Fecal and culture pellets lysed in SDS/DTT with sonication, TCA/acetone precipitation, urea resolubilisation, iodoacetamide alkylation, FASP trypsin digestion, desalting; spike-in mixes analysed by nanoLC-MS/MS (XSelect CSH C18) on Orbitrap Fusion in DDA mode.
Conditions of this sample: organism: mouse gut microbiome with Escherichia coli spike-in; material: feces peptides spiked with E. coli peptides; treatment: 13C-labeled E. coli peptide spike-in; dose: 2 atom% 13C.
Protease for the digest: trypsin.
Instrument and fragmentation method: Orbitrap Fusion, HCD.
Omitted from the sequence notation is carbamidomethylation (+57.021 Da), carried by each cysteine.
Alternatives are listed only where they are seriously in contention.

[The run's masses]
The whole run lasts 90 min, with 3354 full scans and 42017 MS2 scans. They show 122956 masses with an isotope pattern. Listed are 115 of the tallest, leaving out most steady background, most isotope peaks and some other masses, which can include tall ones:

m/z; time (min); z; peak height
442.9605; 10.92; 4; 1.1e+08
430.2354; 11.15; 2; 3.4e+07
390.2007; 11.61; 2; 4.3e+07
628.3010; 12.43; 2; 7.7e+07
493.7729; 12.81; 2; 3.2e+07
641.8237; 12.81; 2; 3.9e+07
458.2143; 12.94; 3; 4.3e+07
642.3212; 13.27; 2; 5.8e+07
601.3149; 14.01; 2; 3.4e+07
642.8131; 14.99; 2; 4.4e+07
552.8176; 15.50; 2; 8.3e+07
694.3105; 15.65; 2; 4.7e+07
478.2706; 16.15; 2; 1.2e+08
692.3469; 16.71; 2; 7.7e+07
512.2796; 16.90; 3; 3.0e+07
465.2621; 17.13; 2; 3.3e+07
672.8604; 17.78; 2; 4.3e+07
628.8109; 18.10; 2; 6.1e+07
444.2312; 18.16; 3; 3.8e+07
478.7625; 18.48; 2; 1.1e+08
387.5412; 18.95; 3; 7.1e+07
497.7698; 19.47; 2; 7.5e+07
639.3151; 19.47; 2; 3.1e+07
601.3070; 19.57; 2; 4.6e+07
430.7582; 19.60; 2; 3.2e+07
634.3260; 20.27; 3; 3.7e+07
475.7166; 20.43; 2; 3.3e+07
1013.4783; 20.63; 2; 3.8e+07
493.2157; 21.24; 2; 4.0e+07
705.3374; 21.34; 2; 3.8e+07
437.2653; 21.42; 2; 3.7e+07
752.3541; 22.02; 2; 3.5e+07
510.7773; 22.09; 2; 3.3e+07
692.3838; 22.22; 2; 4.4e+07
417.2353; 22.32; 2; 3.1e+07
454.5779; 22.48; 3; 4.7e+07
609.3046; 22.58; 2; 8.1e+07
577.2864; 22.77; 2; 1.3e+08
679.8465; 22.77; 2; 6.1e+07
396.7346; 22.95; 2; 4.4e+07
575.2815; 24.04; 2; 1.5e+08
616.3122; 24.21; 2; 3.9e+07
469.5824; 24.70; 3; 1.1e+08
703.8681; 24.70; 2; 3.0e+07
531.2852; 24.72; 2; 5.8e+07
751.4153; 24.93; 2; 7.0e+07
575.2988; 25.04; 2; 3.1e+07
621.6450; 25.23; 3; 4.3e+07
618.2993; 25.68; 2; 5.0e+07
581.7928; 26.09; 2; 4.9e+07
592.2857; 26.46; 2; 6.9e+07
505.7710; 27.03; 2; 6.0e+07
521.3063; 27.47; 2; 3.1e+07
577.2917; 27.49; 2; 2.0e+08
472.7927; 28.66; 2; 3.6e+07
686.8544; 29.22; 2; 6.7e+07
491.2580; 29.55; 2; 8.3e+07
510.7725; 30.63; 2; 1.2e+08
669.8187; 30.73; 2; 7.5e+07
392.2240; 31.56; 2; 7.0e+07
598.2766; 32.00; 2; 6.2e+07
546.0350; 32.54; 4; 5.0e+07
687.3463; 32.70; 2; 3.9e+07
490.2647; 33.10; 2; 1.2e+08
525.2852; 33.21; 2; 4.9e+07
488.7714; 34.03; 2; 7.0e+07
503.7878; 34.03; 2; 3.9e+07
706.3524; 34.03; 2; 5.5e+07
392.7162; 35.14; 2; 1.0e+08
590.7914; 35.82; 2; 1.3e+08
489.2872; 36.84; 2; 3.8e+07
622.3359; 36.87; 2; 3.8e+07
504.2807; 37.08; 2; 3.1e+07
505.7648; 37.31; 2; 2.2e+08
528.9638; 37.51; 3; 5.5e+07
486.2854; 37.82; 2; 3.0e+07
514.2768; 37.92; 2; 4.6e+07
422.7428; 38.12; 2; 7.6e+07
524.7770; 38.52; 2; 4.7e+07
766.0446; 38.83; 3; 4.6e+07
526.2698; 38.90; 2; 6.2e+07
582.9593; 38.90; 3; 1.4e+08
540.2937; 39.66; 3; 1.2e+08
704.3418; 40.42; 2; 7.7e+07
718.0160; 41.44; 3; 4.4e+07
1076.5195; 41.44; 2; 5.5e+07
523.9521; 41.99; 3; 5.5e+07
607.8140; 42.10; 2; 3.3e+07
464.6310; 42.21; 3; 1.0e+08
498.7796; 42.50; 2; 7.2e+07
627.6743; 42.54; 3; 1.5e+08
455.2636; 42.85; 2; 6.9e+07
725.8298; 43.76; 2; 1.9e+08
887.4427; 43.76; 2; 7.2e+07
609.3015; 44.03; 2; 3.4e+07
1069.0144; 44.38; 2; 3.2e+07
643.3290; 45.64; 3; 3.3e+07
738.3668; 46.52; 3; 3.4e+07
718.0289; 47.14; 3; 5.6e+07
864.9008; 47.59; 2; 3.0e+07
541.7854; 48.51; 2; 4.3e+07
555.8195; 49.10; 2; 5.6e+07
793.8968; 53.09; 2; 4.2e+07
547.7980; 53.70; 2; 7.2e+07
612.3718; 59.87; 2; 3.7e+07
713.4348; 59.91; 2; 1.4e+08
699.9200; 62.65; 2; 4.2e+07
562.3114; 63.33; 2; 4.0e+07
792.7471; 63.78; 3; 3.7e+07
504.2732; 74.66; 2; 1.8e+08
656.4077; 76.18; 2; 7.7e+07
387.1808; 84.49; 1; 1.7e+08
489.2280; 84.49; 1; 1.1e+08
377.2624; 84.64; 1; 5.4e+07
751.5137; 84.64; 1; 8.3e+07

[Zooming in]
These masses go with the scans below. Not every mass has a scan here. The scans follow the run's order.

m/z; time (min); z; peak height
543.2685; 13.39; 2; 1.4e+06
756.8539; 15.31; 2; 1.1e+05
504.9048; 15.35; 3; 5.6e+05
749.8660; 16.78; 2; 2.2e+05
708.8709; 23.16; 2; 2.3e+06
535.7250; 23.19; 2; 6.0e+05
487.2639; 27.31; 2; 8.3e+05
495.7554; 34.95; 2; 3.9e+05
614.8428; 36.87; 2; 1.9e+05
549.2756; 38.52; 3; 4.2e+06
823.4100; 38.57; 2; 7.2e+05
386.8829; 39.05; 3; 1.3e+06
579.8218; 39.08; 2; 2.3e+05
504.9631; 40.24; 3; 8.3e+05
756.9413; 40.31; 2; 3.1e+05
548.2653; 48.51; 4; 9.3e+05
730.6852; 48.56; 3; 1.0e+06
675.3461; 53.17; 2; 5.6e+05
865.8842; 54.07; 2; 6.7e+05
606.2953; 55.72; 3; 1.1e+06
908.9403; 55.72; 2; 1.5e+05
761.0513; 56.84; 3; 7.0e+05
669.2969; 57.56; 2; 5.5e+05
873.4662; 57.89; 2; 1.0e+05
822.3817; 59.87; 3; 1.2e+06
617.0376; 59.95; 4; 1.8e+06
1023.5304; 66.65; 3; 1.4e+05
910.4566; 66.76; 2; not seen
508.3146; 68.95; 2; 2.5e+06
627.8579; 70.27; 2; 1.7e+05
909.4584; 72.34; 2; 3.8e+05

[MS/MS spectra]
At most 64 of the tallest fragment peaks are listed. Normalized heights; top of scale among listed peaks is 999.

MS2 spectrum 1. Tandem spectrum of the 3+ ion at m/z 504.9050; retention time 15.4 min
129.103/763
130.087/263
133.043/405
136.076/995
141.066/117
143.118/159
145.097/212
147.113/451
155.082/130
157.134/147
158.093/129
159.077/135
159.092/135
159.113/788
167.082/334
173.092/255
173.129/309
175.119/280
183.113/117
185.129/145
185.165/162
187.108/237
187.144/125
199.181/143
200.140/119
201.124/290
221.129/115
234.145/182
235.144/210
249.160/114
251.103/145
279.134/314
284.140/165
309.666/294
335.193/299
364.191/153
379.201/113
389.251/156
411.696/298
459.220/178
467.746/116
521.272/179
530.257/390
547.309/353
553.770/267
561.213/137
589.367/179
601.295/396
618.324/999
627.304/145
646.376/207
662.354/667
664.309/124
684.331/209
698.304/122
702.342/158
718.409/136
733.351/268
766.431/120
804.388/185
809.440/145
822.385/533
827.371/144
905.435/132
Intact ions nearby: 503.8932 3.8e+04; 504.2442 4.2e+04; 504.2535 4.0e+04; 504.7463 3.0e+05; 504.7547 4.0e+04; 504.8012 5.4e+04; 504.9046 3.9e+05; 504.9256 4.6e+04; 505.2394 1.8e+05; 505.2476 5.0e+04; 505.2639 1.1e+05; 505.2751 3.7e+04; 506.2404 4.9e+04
Peak identities: y1 at 147.113; y3 at 389.251; y5 at 589.367; y6 at 718.409; y8++ at 467.746; y10++ at 553.770; y11++ at 627.304; y1-H2O at 129.103; y1-NH3 at 130.087; b5-H2O at 561.213
Match: QMFGDTDETVNKK
Assignment confidence: 0.90

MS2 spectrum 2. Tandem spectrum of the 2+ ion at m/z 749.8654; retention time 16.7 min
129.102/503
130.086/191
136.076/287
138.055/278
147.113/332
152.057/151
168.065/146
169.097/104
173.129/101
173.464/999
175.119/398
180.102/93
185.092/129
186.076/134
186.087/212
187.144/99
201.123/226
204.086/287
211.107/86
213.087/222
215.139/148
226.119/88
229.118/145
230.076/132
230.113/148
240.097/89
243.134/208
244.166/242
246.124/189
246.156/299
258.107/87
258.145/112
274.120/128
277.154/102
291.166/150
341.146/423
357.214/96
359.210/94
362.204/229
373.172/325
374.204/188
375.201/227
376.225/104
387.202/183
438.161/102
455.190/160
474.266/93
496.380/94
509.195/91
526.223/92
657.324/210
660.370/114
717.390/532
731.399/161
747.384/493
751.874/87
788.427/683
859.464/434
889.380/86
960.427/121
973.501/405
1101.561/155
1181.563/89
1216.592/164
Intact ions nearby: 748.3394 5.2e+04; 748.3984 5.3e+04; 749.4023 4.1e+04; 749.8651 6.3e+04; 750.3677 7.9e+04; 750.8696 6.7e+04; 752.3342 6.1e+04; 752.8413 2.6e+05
Peak identities: y1 at 175.119; y2 at 246.156; y3 at 375.201; y4 at 474.266; y6 at 660.370; y7 at 717.390; y8 at 788.427; y9 at 859.464; y10 at 973.501; y11 at 1101.561; y12 at 1216.592; y13++ at 657.324; b2 at 186.087; b5 at 526.223; b5-NH3 at 509.195; internal PDQ at 341.146; internal NPDQ at 455.190
Match: ANPDQNAAGSVVEAR
Assignment confidence: 0.99

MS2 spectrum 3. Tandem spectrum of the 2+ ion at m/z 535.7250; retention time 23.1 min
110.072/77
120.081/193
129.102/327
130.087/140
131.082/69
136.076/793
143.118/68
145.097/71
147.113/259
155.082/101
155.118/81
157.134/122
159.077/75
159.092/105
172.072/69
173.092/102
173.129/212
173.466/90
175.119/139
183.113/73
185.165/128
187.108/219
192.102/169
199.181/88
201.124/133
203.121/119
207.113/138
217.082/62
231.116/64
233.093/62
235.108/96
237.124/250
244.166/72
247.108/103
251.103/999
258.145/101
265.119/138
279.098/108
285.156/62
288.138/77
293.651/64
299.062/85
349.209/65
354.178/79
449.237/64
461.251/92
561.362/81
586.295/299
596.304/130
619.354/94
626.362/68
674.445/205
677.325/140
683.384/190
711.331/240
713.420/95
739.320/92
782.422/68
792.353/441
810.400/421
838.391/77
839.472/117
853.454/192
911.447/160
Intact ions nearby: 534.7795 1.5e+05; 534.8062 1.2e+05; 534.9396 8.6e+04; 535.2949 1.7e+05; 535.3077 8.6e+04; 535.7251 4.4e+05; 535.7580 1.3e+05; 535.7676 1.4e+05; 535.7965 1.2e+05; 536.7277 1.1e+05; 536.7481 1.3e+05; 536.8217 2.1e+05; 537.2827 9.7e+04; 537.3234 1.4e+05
Peak identities: y1 at 147.113; y3 at 461.251; y5 at 677.325; y6 at 792.353; b2 at 279.098; y1-H2O at 129.102; y1-NH3 at 130.087; y2-NH3 at 258.145; a2 at 251.103; imm Y at 136.076; imm W at 159.092
Match: DYDTDWQK
Assignment confidence: 0.55

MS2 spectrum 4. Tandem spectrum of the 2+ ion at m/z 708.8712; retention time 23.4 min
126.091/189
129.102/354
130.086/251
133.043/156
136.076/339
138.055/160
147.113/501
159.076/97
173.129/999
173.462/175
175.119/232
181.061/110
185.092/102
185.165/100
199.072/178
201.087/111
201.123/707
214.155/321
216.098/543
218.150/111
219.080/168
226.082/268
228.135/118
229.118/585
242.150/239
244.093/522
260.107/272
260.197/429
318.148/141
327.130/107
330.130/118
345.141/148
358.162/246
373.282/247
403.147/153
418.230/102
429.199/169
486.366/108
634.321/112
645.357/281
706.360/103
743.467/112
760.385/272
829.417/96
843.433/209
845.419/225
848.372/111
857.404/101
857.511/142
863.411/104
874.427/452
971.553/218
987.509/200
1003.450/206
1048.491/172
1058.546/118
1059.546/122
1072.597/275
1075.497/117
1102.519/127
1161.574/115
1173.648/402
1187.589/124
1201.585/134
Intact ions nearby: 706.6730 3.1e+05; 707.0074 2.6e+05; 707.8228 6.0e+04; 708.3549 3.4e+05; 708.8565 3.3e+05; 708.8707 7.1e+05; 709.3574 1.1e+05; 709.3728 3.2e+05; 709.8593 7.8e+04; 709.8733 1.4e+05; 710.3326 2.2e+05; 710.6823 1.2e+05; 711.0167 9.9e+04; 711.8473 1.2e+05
Peak identities: y1 at 147.113; y2 at 260.197; y3 at 373.282; y4 at 486.366; y6 at 743.467; y7 at 857.511; y8 at 971.553; y9 at 1072.597; y10 at 1173.648; b2 at 244.093; b3 at 345.141; y1-H2O at 129.102; y1-NH3 at 130.086; b2-H2O at 226.082; b3-H2O at 327.130; a2 at 216.098
Match: NETTNNEQIILK
Assignment confidence: 0.99

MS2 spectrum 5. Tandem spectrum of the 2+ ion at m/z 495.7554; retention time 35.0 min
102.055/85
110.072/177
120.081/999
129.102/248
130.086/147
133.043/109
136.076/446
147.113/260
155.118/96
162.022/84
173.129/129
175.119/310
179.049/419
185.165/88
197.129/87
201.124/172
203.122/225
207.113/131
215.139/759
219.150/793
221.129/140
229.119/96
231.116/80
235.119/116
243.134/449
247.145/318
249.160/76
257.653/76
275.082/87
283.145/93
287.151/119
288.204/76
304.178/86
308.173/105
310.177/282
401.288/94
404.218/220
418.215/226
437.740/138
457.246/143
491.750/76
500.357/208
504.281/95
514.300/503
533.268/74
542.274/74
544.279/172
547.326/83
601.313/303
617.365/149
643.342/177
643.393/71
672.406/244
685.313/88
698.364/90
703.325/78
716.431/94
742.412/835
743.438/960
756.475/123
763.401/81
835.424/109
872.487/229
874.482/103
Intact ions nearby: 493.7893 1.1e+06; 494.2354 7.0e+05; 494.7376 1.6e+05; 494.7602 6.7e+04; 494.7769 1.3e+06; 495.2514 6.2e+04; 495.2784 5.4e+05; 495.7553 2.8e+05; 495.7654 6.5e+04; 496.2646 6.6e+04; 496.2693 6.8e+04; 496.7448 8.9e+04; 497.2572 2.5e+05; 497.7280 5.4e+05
Peak identities: y1 at 175.119; y2 at 288.204; y4 at 504.281; y5 at 617.365; y6 at 716.431; b2 at 275.082; a1 at 133.043
Match: CNVLDTLR
Assignment confidence: 0.70

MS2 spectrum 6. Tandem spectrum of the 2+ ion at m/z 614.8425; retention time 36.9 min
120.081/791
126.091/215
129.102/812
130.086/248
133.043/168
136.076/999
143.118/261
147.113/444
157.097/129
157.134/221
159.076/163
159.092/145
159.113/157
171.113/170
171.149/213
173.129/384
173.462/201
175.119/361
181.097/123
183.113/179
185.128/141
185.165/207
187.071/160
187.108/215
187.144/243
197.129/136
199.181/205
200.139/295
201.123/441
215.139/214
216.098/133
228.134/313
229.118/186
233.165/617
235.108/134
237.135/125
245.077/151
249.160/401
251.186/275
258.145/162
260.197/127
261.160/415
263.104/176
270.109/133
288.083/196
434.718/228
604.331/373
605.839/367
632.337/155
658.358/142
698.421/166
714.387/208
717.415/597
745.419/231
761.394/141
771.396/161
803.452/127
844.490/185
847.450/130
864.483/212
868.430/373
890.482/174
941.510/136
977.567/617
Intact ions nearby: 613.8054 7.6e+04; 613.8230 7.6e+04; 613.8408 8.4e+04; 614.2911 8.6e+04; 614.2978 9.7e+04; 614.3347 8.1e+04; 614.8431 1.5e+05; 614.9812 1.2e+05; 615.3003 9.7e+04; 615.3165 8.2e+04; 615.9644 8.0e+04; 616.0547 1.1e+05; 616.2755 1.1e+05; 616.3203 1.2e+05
Peak identities: y1 at 147.113; y7 at 803.452; y8 at 890.482; y1-H2O at 129.102; y1-NH3 at 130.086; y2-H2O at 258.145; parent-H2O++ at 605.839
Match: QPLSTLDVVEK
Assignment confidence: 0.90

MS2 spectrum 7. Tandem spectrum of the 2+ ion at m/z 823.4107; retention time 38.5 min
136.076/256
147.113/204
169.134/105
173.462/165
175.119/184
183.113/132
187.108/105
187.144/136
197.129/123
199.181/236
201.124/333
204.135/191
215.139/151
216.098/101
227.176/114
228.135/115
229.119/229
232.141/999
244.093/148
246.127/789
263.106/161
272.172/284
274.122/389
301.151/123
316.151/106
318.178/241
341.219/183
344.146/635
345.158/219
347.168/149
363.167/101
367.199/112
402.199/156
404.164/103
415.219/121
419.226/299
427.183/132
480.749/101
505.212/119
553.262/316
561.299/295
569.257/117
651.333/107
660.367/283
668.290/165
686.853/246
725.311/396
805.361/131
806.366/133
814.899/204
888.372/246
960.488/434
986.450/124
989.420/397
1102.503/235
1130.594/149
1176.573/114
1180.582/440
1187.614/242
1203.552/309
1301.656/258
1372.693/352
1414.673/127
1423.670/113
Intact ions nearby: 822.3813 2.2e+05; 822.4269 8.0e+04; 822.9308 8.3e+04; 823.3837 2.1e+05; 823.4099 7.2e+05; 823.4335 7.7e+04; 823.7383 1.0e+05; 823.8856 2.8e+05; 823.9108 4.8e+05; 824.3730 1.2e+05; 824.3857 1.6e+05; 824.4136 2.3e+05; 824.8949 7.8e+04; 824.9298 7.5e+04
Peak identities: y1 at 175.119; y2 at 232.141; y3 at 347.168; y5 at 561.299; y6 at 660.367; y8 at 960.488; y8++ at 480.749; y10 at 1130.594; y11 at 1187.614; y12 at 1301.656; y12++ at 651.333; y13 at 1372.693; y13++ at 686.853; b2 at 274.122; b3 at 345.158; b9 at 986.450; b13 at 1414.673; b8-NH3 at 806.366; a2 at 246.127; parent-NH3++ at 814.899; internal VT-H2O at 183.113; internal TL-CO at 187.144; internal TL-H2O at 197.129; internal VT at 201.124; internal TL at 215.139; internal GGL at 228.135; internal LD at 229.119; imm Y at 136.076
Match: CLANGGLHYVTLDGR
Assignment confidence: 0.99

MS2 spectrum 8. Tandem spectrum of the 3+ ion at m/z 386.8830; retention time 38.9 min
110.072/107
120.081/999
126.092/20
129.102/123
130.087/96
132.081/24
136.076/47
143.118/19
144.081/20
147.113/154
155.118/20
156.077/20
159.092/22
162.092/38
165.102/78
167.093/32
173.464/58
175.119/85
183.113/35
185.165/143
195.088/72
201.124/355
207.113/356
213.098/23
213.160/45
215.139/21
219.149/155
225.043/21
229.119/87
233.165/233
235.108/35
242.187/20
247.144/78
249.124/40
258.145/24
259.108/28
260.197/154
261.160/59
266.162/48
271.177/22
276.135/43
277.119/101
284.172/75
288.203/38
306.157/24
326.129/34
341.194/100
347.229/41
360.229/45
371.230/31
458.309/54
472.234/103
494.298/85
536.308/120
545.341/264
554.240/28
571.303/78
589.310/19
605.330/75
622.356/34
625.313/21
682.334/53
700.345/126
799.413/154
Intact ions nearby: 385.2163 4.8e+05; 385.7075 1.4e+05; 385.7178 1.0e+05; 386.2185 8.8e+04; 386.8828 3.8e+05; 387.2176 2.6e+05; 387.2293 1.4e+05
Peak identities: y1 at 147.113; y2 at 284.172; y3 at 341.194; y4 at 472.234; y5 at 571.303; y6 at 700.345; y7 at 799.413; b2 at 247.144; b3 at 360.229; y1-H2O at 129.102; y1-NH3 at 130.087; y2-H2O at 266.162; y6-H2O at 682.334; a2 at 219.149; internal GH-CO at 167.093; internal IV-CO at 185.165; internal GH at 195.088; internal VE-CO at 201.124; internal IV at 213.160; internal VE at 229.119; internal FI-CO at 233.165; internal FI at 261.160; internal MGH at 326.129; imm H at 110.072; imm F at 120.081
Match: VFIVEVMGHK
Assignment confidence: 0.99

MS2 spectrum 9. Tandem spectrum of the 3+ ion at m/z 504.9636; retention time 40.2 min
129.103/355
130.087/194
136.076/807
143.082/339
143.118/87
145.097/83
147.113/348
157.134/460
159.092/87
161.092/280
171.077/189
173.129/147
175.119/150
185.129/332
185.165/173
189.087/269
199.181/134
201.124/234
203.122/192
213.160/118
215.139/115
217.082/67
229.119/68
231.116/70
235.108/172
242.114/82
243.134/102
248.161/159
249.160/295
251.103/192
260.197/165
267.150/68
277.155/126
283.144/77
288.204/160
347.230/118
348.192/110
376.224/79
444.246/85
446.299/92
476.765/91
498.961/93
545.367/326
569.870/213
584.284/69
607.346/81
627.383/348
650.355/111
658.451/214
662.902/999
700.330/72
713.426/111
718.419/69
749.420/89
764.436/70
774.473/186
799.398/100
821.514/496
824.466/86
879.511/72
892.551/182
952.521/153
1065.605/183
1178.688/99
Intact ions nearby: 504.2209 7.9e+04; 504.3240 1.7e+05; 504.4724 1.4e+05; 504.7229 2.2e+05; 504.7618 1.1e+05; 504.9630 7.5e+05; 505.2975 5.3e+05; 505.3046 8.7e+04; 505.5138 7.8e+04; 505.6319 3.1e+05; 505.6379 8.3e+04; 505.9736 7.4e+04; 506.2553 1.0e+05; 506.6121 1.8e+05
Peak identities: y1 at 147.113; y2 at 260.197; y10++ at 569.870; y11++ at 627.383; y12++ at 662.902; y13++ at 713.426; b2 at 189.087; y1-H2O at 129.103; y1-NH3 at 130.087; b2-H2O at 171.077; b3-H2O at 242.114; a2 at 161.092; parent-H2O+++ at 498.961
Match: STADTVRPALQLIK
Assignment confidence: 0.90

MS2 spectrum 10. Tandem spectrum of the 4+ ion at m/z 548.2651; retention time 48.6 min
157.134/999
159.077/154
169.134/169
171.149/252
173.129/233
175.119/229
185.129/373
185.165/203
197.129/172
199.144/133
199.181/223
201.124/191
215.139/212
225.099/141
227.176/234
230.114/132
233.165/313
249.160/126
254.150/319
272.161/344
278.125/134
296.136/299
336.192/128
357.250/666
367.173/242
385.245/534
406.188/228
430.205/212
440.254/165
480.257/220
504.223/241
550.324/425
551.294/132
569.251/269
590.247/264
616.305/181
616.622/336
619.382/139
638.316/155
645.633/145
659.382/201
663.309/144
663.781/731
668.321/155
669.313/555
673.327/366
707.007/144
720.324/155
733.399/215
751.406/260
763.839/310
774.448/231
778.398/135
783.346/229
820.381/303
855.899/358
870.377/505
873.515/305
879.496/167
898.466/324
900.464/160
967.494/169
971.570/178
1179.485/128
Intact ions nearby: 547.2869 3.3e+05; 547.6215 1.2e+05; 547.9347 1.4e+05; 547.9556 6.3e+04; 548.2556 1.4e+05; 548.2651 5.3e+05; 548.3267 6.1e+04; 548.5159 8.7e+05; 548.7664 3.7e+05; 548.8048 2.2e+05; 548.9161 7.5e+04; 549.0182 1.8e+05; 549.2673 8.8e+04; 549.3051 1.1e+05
Peak identities: y1 at 175.119; y3 at 406.188; y4 at 569.251; y5 at 668.321; y6 at 783.346; y7 at 870.377; y8++ at 504.223; y10 at 1179.485; y10++ at 590.247; y11++ at 663.781; y12++ at 720.324; y13++ at 763.839; y14++ at 820.381; y15++ at 855.899; y16+++ at 616.622; y17+++ at 645.633; y18+++ at 669.313; y19+++ at 707.007; b2 at 185.129; b5 at 480.257; b6 at 551.294; b8 at 751.406; b8-H2O at 733.399; a2 at 157.134; internal AS at 159.077; internal LS-CO at 173.129; internal LS at 201.124; internal SH at 225.099; internal LAS-H2O at 254.150; internal LAS at 272.161; internal ASH-H2O at 278.125; internal ASH at 296.136; internal ASHA at 367.173; internal ALSI at 385.245
Match: ALASHALSIFGDHSDVYACR
Assignment confidence: 0.99

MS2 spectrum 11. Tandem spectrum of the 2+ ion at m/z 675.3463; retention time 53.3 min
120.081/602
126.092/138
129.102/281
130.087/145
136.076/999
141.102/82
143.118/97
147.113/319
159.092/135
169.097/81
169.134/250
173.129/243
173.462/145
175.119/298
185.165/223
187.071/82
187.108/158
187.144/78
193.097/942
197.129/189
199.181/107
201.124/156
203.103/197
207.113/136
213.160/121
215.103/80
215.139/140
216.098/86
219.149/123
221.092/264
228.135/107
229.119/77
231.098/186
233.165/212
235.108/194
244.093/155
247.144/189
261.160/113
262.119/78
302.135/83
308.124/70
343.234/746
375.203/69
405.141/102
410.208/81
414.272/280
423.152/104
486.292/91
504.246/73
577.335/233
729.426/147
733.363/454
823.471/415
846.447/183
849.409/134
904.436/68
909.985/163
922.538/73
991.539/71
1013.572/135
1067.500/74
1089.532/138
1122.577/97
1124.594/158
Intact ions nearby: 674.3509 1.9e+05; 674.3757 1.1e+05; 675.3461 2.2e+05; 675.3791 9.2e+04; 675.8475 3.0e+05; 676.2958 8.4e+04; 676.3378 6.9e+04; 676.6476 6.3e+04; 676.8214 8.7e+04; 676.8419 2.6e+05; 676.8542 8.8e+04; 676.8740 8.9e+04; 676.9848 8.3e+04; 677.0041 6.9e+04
Peak identities: y1 at 175.119; y7 at 733.363; y8 at 846.447; y10 at 1089.532; b2 at 261.160; b3 at 375.203; b4 at 504.246; a2 at 233.165; imm F at 120.081
Match: LFNEIGPAFADR
Assignment confidence: 0.75

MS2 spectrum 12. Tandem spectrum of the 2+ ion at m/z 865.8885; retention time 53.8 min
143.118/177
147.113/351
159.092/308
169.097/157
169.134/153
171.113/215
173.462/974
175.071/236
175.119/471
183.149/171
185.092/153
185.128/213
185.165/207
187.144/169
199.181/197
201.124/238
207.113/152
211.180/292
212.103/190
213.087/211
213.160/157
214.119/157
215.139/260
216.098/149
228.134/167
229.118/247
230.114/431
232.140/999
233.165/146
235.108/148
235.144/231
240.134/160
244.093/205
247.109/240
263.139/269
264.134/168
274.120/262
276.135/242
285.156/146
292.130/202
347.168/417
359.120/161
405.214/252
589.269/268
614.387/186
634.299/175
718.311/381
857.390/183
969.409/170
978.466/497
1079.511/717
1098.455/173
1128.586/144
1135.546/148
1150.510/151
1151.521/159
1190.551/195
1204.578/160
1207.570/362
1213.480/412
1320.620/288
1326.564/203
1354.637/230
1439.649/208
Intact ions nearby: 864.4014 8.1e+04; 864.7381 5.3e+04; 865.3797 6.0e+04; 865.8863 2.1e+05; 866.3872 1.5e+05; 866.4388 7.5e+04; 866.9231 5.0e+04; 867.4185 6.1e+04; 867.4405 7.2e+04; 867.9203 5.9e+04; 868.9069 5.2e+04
Peak identities: y1 at 175.119; y6 at 634.299; y9 at 969.409; y10 at 1098.455; y11 at 1213.480; y12 at 1326.564; y13 at 1439.649; b2 at 292.130; b3 at 405.214; b2-H2O at 274.120; a2 at 264.134
Match: QYLIDEGYDEAMGAR
Assignment confidence: 0.99

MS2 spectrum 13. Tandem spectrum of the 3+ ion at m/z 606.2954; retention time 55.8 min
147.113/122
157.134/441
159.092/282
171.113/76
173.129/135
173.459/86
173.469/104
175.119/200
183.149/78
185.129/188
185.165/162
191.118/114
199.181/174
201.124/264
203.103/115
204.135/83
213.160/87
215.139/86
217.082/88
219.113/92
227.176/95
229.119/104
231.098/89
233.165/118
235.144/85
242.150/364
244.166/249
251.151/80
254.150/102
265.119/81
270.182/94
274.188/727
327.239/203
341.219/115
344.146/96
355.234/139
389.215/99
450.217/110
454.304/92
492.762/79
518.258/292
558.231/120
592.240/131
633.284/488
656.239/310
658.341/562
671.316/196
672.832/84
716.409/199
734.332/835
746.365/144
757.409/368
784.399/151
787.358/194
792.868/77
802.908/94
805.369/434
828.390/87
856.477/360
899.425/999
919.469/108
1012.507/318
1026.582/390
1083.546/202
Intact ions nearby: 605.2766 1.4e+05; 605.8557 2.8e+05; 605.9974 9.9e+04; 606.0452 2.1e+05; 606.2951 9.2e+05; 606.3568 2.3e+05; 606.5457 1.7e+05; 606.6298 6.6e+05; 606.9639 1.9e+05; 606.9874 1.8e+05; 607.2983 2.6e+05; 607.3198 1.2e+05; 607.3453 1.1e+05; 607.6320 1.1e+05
Peak identities: y1 at 175.119; y2 at 274.188; y3 at 389.215; y4 at 518.258; y5 at 633.284; y6 at 734.332; y7 at 805.369; b5 at 558.231; b6 at 671.316; b7 at 784.399; b8 at 899.425; b8++ at 450.217; b9 at 1012.507; b10 at 1083.546; y7-H2O at 787.358; internal IA-CO at 157.134; internal IA at 185.129; internal LL-CO at 199.181; internal LD-CO at 201.124; internal TD at 217.082; internal LL at 227.176; internal LD at 229.119; internal HL at 251.151; internal EDV at 344.146
Match: AGYEHLLDIATDEDVR
Assignment confidence: 0.99

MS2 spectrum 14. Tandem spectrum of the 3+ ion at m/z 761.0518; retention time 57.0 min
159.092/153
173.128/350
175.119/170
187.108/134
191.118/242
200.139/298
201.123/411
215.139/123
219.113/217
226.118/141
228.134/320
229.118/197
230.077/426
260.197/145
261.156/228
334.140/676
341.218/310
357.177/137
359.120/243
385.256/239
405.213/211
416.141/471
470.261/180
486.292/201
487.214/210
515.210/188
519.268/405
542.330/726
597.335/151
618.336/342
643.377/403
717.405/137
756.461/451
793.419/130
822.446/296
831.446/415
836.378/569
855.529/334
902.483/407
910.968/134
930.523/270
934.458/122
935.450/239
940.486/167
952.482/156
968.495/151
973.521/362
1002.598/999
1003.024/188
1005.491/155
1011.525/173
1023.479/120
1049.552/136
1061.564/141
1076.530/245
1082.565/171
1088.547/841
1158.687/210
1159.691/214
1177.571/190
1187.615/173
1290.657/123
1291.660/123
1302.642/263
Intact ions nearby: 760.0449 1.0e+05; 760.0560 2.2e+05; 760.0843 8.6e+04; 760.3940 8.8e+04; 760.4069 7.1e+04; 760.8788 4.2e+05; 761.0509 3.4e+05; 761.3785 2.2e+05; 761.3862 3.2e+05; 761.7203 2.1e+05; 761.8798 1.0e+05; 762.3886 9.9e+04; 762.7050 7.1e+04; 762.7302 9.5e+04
Peak identities: y2 at 260.197; y8 at 930.523; y9 at 1061.564; b8 at 934.458; b9 at 1005.491; imm W at 159.092
Match: AITHPNWNANTMNNDLTLLK
Assignment confidence: 0.90

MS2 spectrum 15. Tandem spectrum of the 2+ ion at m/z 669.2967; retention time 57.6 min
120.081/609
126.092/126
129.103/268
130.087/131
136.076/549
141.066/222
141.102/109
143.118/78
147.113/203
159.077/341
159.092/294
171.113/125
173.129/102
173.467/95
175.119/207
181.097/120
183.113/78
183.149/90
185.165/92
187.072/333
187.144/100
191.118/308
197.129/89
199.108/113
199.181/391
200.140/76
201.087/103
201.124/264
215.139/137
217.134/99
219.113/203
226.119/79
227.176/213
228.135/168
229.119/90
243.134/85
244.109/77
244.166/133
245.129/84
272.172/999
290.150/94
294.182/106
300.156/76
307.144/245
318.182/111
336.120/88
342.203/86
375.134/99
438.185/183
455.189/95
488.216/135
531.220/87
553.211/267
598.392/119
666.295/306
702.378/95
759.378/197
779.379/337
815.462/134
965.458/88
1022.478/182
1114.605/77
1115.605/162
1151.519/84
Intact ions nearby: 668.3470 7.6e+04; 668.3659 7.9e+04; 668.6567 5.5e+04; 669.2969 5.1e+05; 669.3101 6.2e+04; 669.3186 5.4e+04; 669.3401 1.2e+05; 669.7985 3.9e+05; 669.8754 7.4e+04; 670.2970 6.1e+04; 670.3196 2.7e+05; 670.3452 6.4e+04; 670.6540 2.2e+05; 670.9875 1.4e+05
Peak identities: y1 at 147.113; y2 at 307.144; y3 at 438.185; y4 at 553.211; y5 at 666.295; y6 at 779.379; y7 at 965.458; y8 at 1022.478; y9 at 1151.519; b2 at 187.072; y1-H2O at 129.103; y1-NH3 at 130.087; a2 at 159.077; internal LLD at 342.203; imm W at 159.092
Match: GEEGWLLDMCK
Assignment confidence: 0.99

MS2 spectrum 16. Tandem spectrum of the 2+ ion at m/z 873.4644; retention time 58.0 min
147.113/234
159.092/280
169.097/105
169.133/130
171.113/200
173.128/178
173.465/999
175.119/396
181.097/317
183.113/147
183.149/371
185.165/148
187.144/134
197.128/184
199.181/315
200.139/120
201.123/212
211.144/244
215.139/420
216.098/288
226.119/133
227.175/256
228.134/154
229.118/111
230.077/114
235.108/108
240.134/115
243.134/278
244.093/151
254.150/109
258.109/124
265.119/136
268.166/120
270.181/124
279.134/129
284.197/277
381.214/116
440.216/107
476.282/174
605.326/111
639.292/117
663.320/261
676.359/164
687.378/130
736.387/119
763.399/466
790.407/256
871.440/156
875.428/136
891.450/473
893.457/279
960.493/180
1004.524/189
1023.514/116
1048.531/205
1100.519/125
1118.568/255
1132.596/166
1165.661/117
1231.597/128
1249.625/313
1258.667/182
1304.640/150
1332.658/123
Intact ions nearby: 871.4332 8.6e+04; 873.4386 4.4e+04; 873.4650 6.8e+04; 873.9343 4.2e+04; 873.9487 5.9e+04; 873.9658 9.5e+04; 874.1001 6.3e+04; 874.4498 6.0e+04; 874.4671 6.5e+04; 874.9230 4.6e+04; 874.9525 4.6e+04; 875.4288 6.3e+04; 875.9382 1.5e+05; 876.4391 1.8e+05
Peak identities: y1 at 147.113; y3 at 381.214; y7 at 763.399; y8 at 891.450; y11 at 1249.625; b2 at 227.175; b3 at 284.197; a2 at 199.181
Match: LLGVNPFNQPGVEAYK
Assignment confidence: 0.40
Close rivals: ILGVNPFNQPGVEAYK - 0.40
The I/L forms fit the peaks equally well.

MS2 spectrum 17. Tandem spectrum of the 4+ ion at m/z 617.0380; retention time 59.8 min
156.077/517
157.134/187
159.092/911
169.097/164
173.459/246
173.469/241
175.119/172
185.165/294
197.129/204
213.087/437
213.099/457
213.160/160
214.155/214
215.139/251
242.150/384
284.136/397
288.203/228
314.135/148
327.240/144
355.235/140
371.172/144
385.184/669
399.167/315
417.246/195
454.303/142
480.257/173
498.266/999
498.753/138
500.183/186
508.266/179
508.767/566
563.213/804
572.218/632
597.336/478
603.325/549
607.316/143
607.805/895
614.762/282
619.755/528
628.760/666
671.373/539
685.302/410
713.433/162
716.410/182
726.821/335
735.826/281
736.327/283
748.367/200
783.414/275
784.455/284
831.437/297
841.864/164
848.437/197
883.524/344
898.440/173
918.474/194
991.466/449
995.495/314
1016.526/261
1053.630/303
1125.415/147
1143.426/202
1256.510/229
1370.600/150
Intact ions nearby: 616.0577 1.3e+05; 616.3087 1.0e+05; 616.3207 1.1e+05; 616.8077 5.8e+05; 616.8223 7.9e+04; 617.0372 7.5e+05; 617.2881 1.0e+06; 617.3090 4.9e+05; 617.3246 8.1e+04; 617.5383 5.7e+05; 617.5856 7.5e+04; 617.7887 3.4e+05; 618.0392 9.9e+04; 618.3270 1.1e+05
Peak identities: y1 at 156.077; y2 at 213.099; y3 at 284.136; y4 at 385.184; y5 at 498.266; y6 at 597.336; y7 at 783.414; y8 at 898.440; y9 at 995.495; b11 at 1143.426; b11++ at 572.218; b12 at 1256.510; b12++ at 628.760; b13++ at 685.302; b14++ at 735.826; b16++ at 841.864; y5-H2O at 480.257; b11-H2O at 1125.415; b11-H2O++ at 563.213; b12-H2O++ at 619.755; b14-H2O++ at 726.821; internal VL-CO at 185.165; internal IT-H2O at 197.129; internal PD at 213.087; internal VL at 213.160; internal IT at 215.139; internal TPD at 314.135; internal PDW at 399.167; imm W at 159.092; b14++ isotope at 736.327
Match: DGSFHHTCGGSLITPDWVLTAGH
Assignment confidence: 0.99

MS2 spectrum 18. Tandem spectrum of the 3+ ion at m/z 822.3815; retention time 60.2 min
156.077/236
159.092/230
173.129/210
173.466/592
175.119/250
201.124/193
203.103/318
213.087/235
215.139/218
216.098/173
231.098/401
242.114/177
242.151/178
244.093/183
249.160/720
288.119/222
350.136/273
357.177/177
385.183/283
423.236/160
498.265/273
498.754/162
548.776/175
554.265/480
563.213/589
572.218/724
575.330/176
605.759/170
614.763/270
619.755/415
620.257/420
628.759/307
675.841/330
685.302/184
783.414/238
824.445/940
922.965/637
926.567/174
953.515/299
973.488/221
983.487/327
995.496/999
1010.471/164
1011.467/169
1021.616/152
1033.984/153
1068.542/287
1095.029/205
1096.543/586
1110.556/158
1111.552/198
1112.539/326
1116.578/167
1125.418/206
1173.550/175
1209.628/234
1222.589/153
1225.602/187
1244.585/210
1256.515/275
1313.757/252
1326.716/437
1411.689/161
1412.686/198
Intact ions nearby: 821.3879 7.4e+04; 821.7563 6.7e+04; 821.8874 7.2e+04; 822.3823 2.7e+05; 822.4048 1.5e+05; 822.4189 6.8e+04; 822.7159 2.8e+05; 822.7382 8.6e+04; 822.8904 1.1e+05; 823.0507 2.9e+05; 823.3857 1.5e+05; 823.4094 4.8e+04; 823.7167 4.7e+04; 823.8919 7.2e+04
Same neutral mass as scan 17, at another charge and at about the same time. Recurring here: that scan's b12, b12++, b13++, y1, y4, y5, y7 and y9.
Peak identities: y1 at 156.077; y4 at 385.183; y5 at 498.265; y7 at 783.414; y9 at 995.496; y10 at 1096.543; y10++ at 548.776; y11 at 1209.628; b11++ at 572.218; b12 at 1256.515; b12++ at 628.759; b13++ at 685.302; b11-H2O at 1125.418; b11-H2O++ at 563.213; b12-H2O++ at 619.755; imm W at 159.092; b12-H2O++ isotope at 620.257
Match: DGSFHHTCGGSLITPDWVLTAGH
Assignment confidence: 0.90

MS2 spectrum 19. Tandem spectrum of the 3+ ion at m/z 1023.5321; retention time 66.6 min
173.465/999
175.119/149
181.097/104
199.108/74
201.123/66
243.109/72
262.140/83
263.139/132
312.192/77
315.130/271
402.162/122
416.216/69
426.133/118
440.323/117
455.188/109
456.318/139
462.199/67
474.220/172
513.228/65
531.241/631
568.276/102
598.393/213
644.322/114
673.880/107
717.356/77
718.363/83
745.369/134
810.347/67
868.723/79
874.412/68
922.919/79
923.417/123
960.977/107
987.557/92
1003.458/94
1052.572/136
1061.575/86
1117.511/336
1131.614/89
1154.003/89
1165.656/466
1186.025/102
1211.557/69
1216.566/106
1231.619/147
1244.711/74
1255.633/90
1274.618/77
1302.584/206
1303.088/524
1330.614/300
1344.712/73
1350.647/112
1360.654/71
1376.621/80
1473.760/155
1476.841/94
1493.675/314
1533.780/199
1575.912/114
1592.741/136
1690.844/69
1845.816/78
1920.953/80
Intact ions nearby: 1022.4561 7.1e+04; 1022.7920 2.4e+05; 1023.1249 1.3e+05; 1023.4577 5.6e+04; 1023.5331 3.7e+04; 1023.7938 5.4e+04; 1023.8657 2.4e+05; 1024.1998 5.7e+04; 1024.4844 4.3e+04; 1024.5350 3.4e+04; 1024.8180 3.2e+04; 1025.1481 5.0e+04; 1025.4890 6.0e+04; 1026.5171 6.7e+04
Peak identities: y2 at 262.140; y4 at 474.220; y5 at 531.241; y6 at 644.322; y7 at 745.369; y8 at 874.412; y9 at 1003.458; y11 at 1216.566; y12 at 1330.614; y13 at 1493.675; y14 at 1592.741; b4 at 440.323; b6 at 598.393; b11 at 1052.572; b12 at 1165.656; b15 at 1476.841; b16 at 1575.912; y5-H2O at 513.228; b13-H2O at 1244.711; internal PT-H2O at 181.097; internal PT at 199.108; internal IS at 201.123; internal AGN at 243.109; internal VY at 263.139; internal LPT at 312.192; internal PAGND at 455.188; internal PAGNDL at 568.276
Match: KVVISAPAGNDLPTIVYNVNEETIGPDDK
Assignment confidence: 0.99

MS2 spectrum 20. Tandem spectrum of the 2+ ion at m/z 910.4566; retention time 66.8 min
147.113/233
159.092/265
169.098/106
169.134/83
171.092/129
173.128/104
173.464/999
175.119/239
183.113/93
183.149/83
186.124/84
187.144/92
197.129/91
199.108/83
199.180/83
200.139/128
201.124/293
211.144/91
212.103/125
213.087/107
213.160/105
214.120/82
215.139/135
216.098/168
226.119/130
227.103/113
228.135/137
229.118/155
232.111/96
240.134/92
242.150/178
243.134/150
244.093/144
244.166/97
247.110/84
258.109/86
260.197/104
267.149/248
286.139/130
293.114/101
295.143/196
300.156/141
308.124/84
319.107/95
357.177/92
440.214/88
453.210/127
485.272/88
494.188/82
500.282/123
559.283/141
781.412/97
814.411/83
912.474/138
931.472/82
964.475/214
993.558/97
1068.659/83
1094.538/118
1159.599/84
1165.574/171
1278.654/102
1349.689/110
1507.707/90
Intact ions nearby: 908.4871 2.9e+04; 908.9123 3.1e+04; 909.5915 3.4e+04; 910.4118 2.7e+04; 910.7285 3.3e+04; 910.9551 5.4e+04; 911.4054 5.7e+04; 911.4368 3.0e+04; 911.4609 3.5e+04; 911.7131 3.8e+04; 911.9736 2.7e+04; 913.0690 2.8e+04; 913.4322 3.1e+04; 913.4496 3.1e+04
Peak identities: y1 at 147.113; y8 at 931.472; y9 at 1094.538; y10 at 1165.574; y11 at 1278.654; y12 at 1349.689; b3 at 258.109; y2-H2O at 200.139; y2-NH3 at 201.124; b5-H2O at 453.210
Match: EGANVAIAYLNEEIDAK
Assignment confidence: 0.90

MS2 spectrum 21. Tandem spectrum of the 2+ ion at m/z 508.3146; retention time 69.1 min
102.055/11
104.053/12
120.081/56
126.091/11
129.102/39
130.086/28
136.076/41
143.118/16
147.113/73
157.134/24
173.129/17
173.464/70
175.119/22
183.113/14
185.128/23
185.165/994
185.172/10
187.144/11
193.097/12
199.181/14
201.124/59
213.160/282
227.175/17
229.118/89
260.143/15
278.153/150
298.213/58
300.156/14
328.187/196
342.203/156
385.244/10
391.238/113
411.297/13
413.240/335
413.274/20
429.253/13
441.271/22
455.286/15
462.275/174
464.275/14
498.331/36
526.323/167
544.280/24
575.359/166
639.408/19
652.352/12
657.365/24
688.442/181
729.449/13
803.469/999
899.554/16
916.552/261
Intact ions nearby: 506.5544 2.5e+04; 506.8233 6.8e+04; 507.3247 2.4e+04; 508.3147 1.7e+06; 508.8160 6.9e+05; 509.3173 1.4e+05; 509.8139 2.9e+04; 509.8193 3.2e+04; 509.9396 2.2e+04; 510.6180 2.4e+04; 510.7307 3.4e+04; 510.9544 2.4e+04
Peak identities: y1 at 147.113; y2 at 278.153; y3 at 391.238; y4 at 462.275; y5 at 575.359; y6 at 688.442; y7 at 803.469; y8 at 916.552; b2 at 213.160; b3 at 328.187; b4 at 441.271; y1-H2O at 129.102; y1-NH3 at 130.086; y2-H2O at 260.143; a2 at 185.165; a4 at 413.274; internal IA-CO at 157.134; internal IA at 185.128; internal LI-CO at 199.181; internal LD-CO at 201.124; internal LI at 227.175; internal LD at 229.118; internal LIA at 298.213; internal LDL at 342.203; internal LIAL at 411.297; internal DLIA at 413.240; internal IALM at 429.253; internal LDLI at 455.286; imm M at 104.053
Match: VLDLIALMK
Assignment confidence: 0.75

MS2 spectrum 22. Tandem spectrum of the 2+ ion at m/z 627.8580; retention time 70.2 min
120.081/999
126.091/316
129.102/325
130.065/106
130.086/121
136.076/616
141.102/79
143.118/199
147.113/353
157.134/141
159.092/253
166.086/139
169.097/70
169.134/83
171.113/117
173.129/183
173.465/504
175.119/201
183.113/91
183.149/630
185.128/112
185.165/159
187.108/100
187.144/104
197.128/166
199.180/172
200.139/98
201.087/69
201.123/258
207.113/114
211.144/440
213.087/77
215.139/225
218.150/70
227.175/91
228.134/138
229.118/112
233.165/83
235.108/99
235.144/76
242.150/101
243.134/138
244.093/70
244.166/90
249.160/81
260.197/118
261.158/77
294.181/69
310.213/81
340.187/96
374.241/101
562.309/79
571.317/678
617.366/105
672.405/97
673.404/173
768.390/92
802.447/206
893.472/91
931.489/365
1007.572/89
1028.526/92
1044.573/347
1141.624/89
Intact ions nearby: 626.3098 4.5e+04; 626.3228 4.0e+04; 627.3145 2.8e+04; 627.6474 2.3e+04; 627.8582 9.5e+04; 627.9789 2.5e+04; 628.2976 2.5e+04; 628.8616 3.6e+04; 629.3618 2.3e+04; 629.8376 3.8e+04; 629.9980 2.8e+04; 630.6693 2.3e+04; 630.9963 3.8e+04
Peak identities: y1 at 147.113; y2 at 260.197; y3 at 374.241; y5 at 673.404; y6 at 802.447; y7 at 931.489; y8 at 1044.573; y9 at 1141.624; y9++ at 571.317; b2 at 211.144; b6 at 768.390; y1-H2O at 129.102; y1-NH3 at 130.086; y9-H2O++ at 562.309; a2 at 183.149; internal PLE at 340.187; imm W at 159.092
Match: LPLEEWINIK
Assignment confidence: 0.99

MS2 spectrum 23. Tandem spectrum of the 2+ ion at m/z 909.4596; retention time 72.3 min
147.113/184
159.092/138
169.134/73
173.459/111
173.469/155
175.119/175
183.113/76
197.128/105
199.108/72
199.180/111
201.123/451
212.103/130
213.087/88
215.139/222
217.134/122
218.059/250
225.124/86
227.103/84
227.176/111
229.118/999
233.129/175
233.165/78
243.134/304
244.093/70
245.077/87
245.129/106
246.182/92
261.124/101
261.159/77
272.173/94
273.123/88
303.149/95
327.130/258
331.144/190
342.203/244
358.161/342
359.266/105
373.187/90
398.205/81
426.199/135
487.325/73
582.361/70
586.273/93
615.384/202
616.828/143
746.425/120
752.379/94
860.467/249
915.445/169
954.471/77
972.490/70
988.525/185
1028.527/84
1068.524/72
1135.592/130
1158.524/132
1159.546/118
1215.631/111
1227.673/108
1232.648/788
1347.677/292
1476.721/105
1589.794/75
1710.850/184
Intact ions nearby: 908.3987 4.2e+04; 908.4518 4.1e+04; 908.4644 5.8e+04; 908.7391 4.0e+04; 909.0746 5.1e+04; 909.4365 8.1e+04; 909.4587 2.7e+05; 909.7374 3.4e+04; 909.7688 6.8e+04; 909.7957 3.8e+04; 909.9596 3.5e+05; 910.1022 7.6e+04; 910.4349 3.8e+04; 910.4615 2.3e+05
Peak identities: y1 at 147.113; y2 at 246.182; y3 at 359.266; y4 at 487.325; y6 at 615.384; y7 at 746.425; y8 at 860.467; y9 at 988.525; y10 at 1135.592; y11 at 1232.648; y11++ at 616.828; y12 at 1347.677; y13 at 1476.721; y14 at 1589.794; b2 at 229.118; b3 at 342.203; b5 at 586.273; y11-NH3 at 1215.631; a2 at 201.123; internal DP at 213.087; internal EL-CO at 215.139; internal PF-CO at 217.134; internal EL-H2O at 225.124; internal EL at 243.134; internal ED at 245.077; internal PF at 245.129; internal LED at 358.161; internal PFQ at 373.187
Match: VELEDPFQNMGAQLVK
Assignment confidence: 0.99

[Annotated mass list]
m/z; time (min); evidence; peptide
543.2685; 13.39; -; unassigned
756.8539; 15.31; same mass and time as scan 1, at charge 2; QMFGDTDETVNKK
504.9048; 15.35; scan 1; QMFGDTDETVNKK
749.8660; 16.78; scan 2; ANPDQNAAGSVVEAR
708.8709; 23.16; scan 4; NETTNNEQIILK
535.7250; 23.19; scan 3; DYDTDWQK (uncertain)
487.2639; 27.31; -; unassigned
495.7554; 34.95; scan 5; CNVLDTLR (uncertain)
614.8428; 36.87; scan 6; QPLSTLDVVEK
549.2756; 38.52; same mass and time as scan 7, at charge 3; CLANGGLHYVTLDGR
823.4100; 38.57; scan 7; CLANGGLHYVTLDGR
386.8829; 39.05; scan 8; VFIVEVMGHK
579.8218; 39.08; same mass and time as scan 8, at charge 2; VFIVEVMGHK
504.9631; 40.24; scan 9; STADTVRPALQLIK
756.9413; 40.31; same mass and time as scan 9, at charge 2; STADTVRPALQLIK
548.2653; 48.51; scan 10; ALASHALSIFGDHSDVYACR
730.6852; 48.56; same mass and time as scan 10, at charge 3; ALASHALSIFGDHSDVYACR
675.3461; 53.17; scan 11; LFNEIGPAFADR (uncertain)
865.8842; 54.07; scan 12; QYLIDEGYDEAMGAR
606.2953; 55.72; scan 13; AGYEHLLDIATDEDVR
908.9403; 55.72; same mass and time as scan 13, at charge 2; AGYEHLLDIATDEDVR
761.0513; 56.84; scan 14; AITHPNWNANTMNNDLTLLK
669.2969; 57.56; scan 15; GEEGWLLDMCK
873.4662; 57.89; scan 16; LLGVNPFNQPGVEAYK (only a guess)
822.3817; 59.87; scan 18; DGSFHHTCGGSLITPDWVLTAGH
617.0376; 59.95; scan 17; DGSFHHTCGGSLITPDWVLTAGH
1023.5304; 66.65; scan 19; KVVISAPAGNDLPTIVYNVNEETIGPDDK
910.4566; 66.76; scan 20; EGANVAIAYLNEEIDAK
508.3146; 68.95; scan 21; VLDLIALMK (uncertain)
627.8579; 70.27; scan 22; LPLEEWINIK
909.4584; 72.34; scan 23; VELEDPFQNMGAQLVK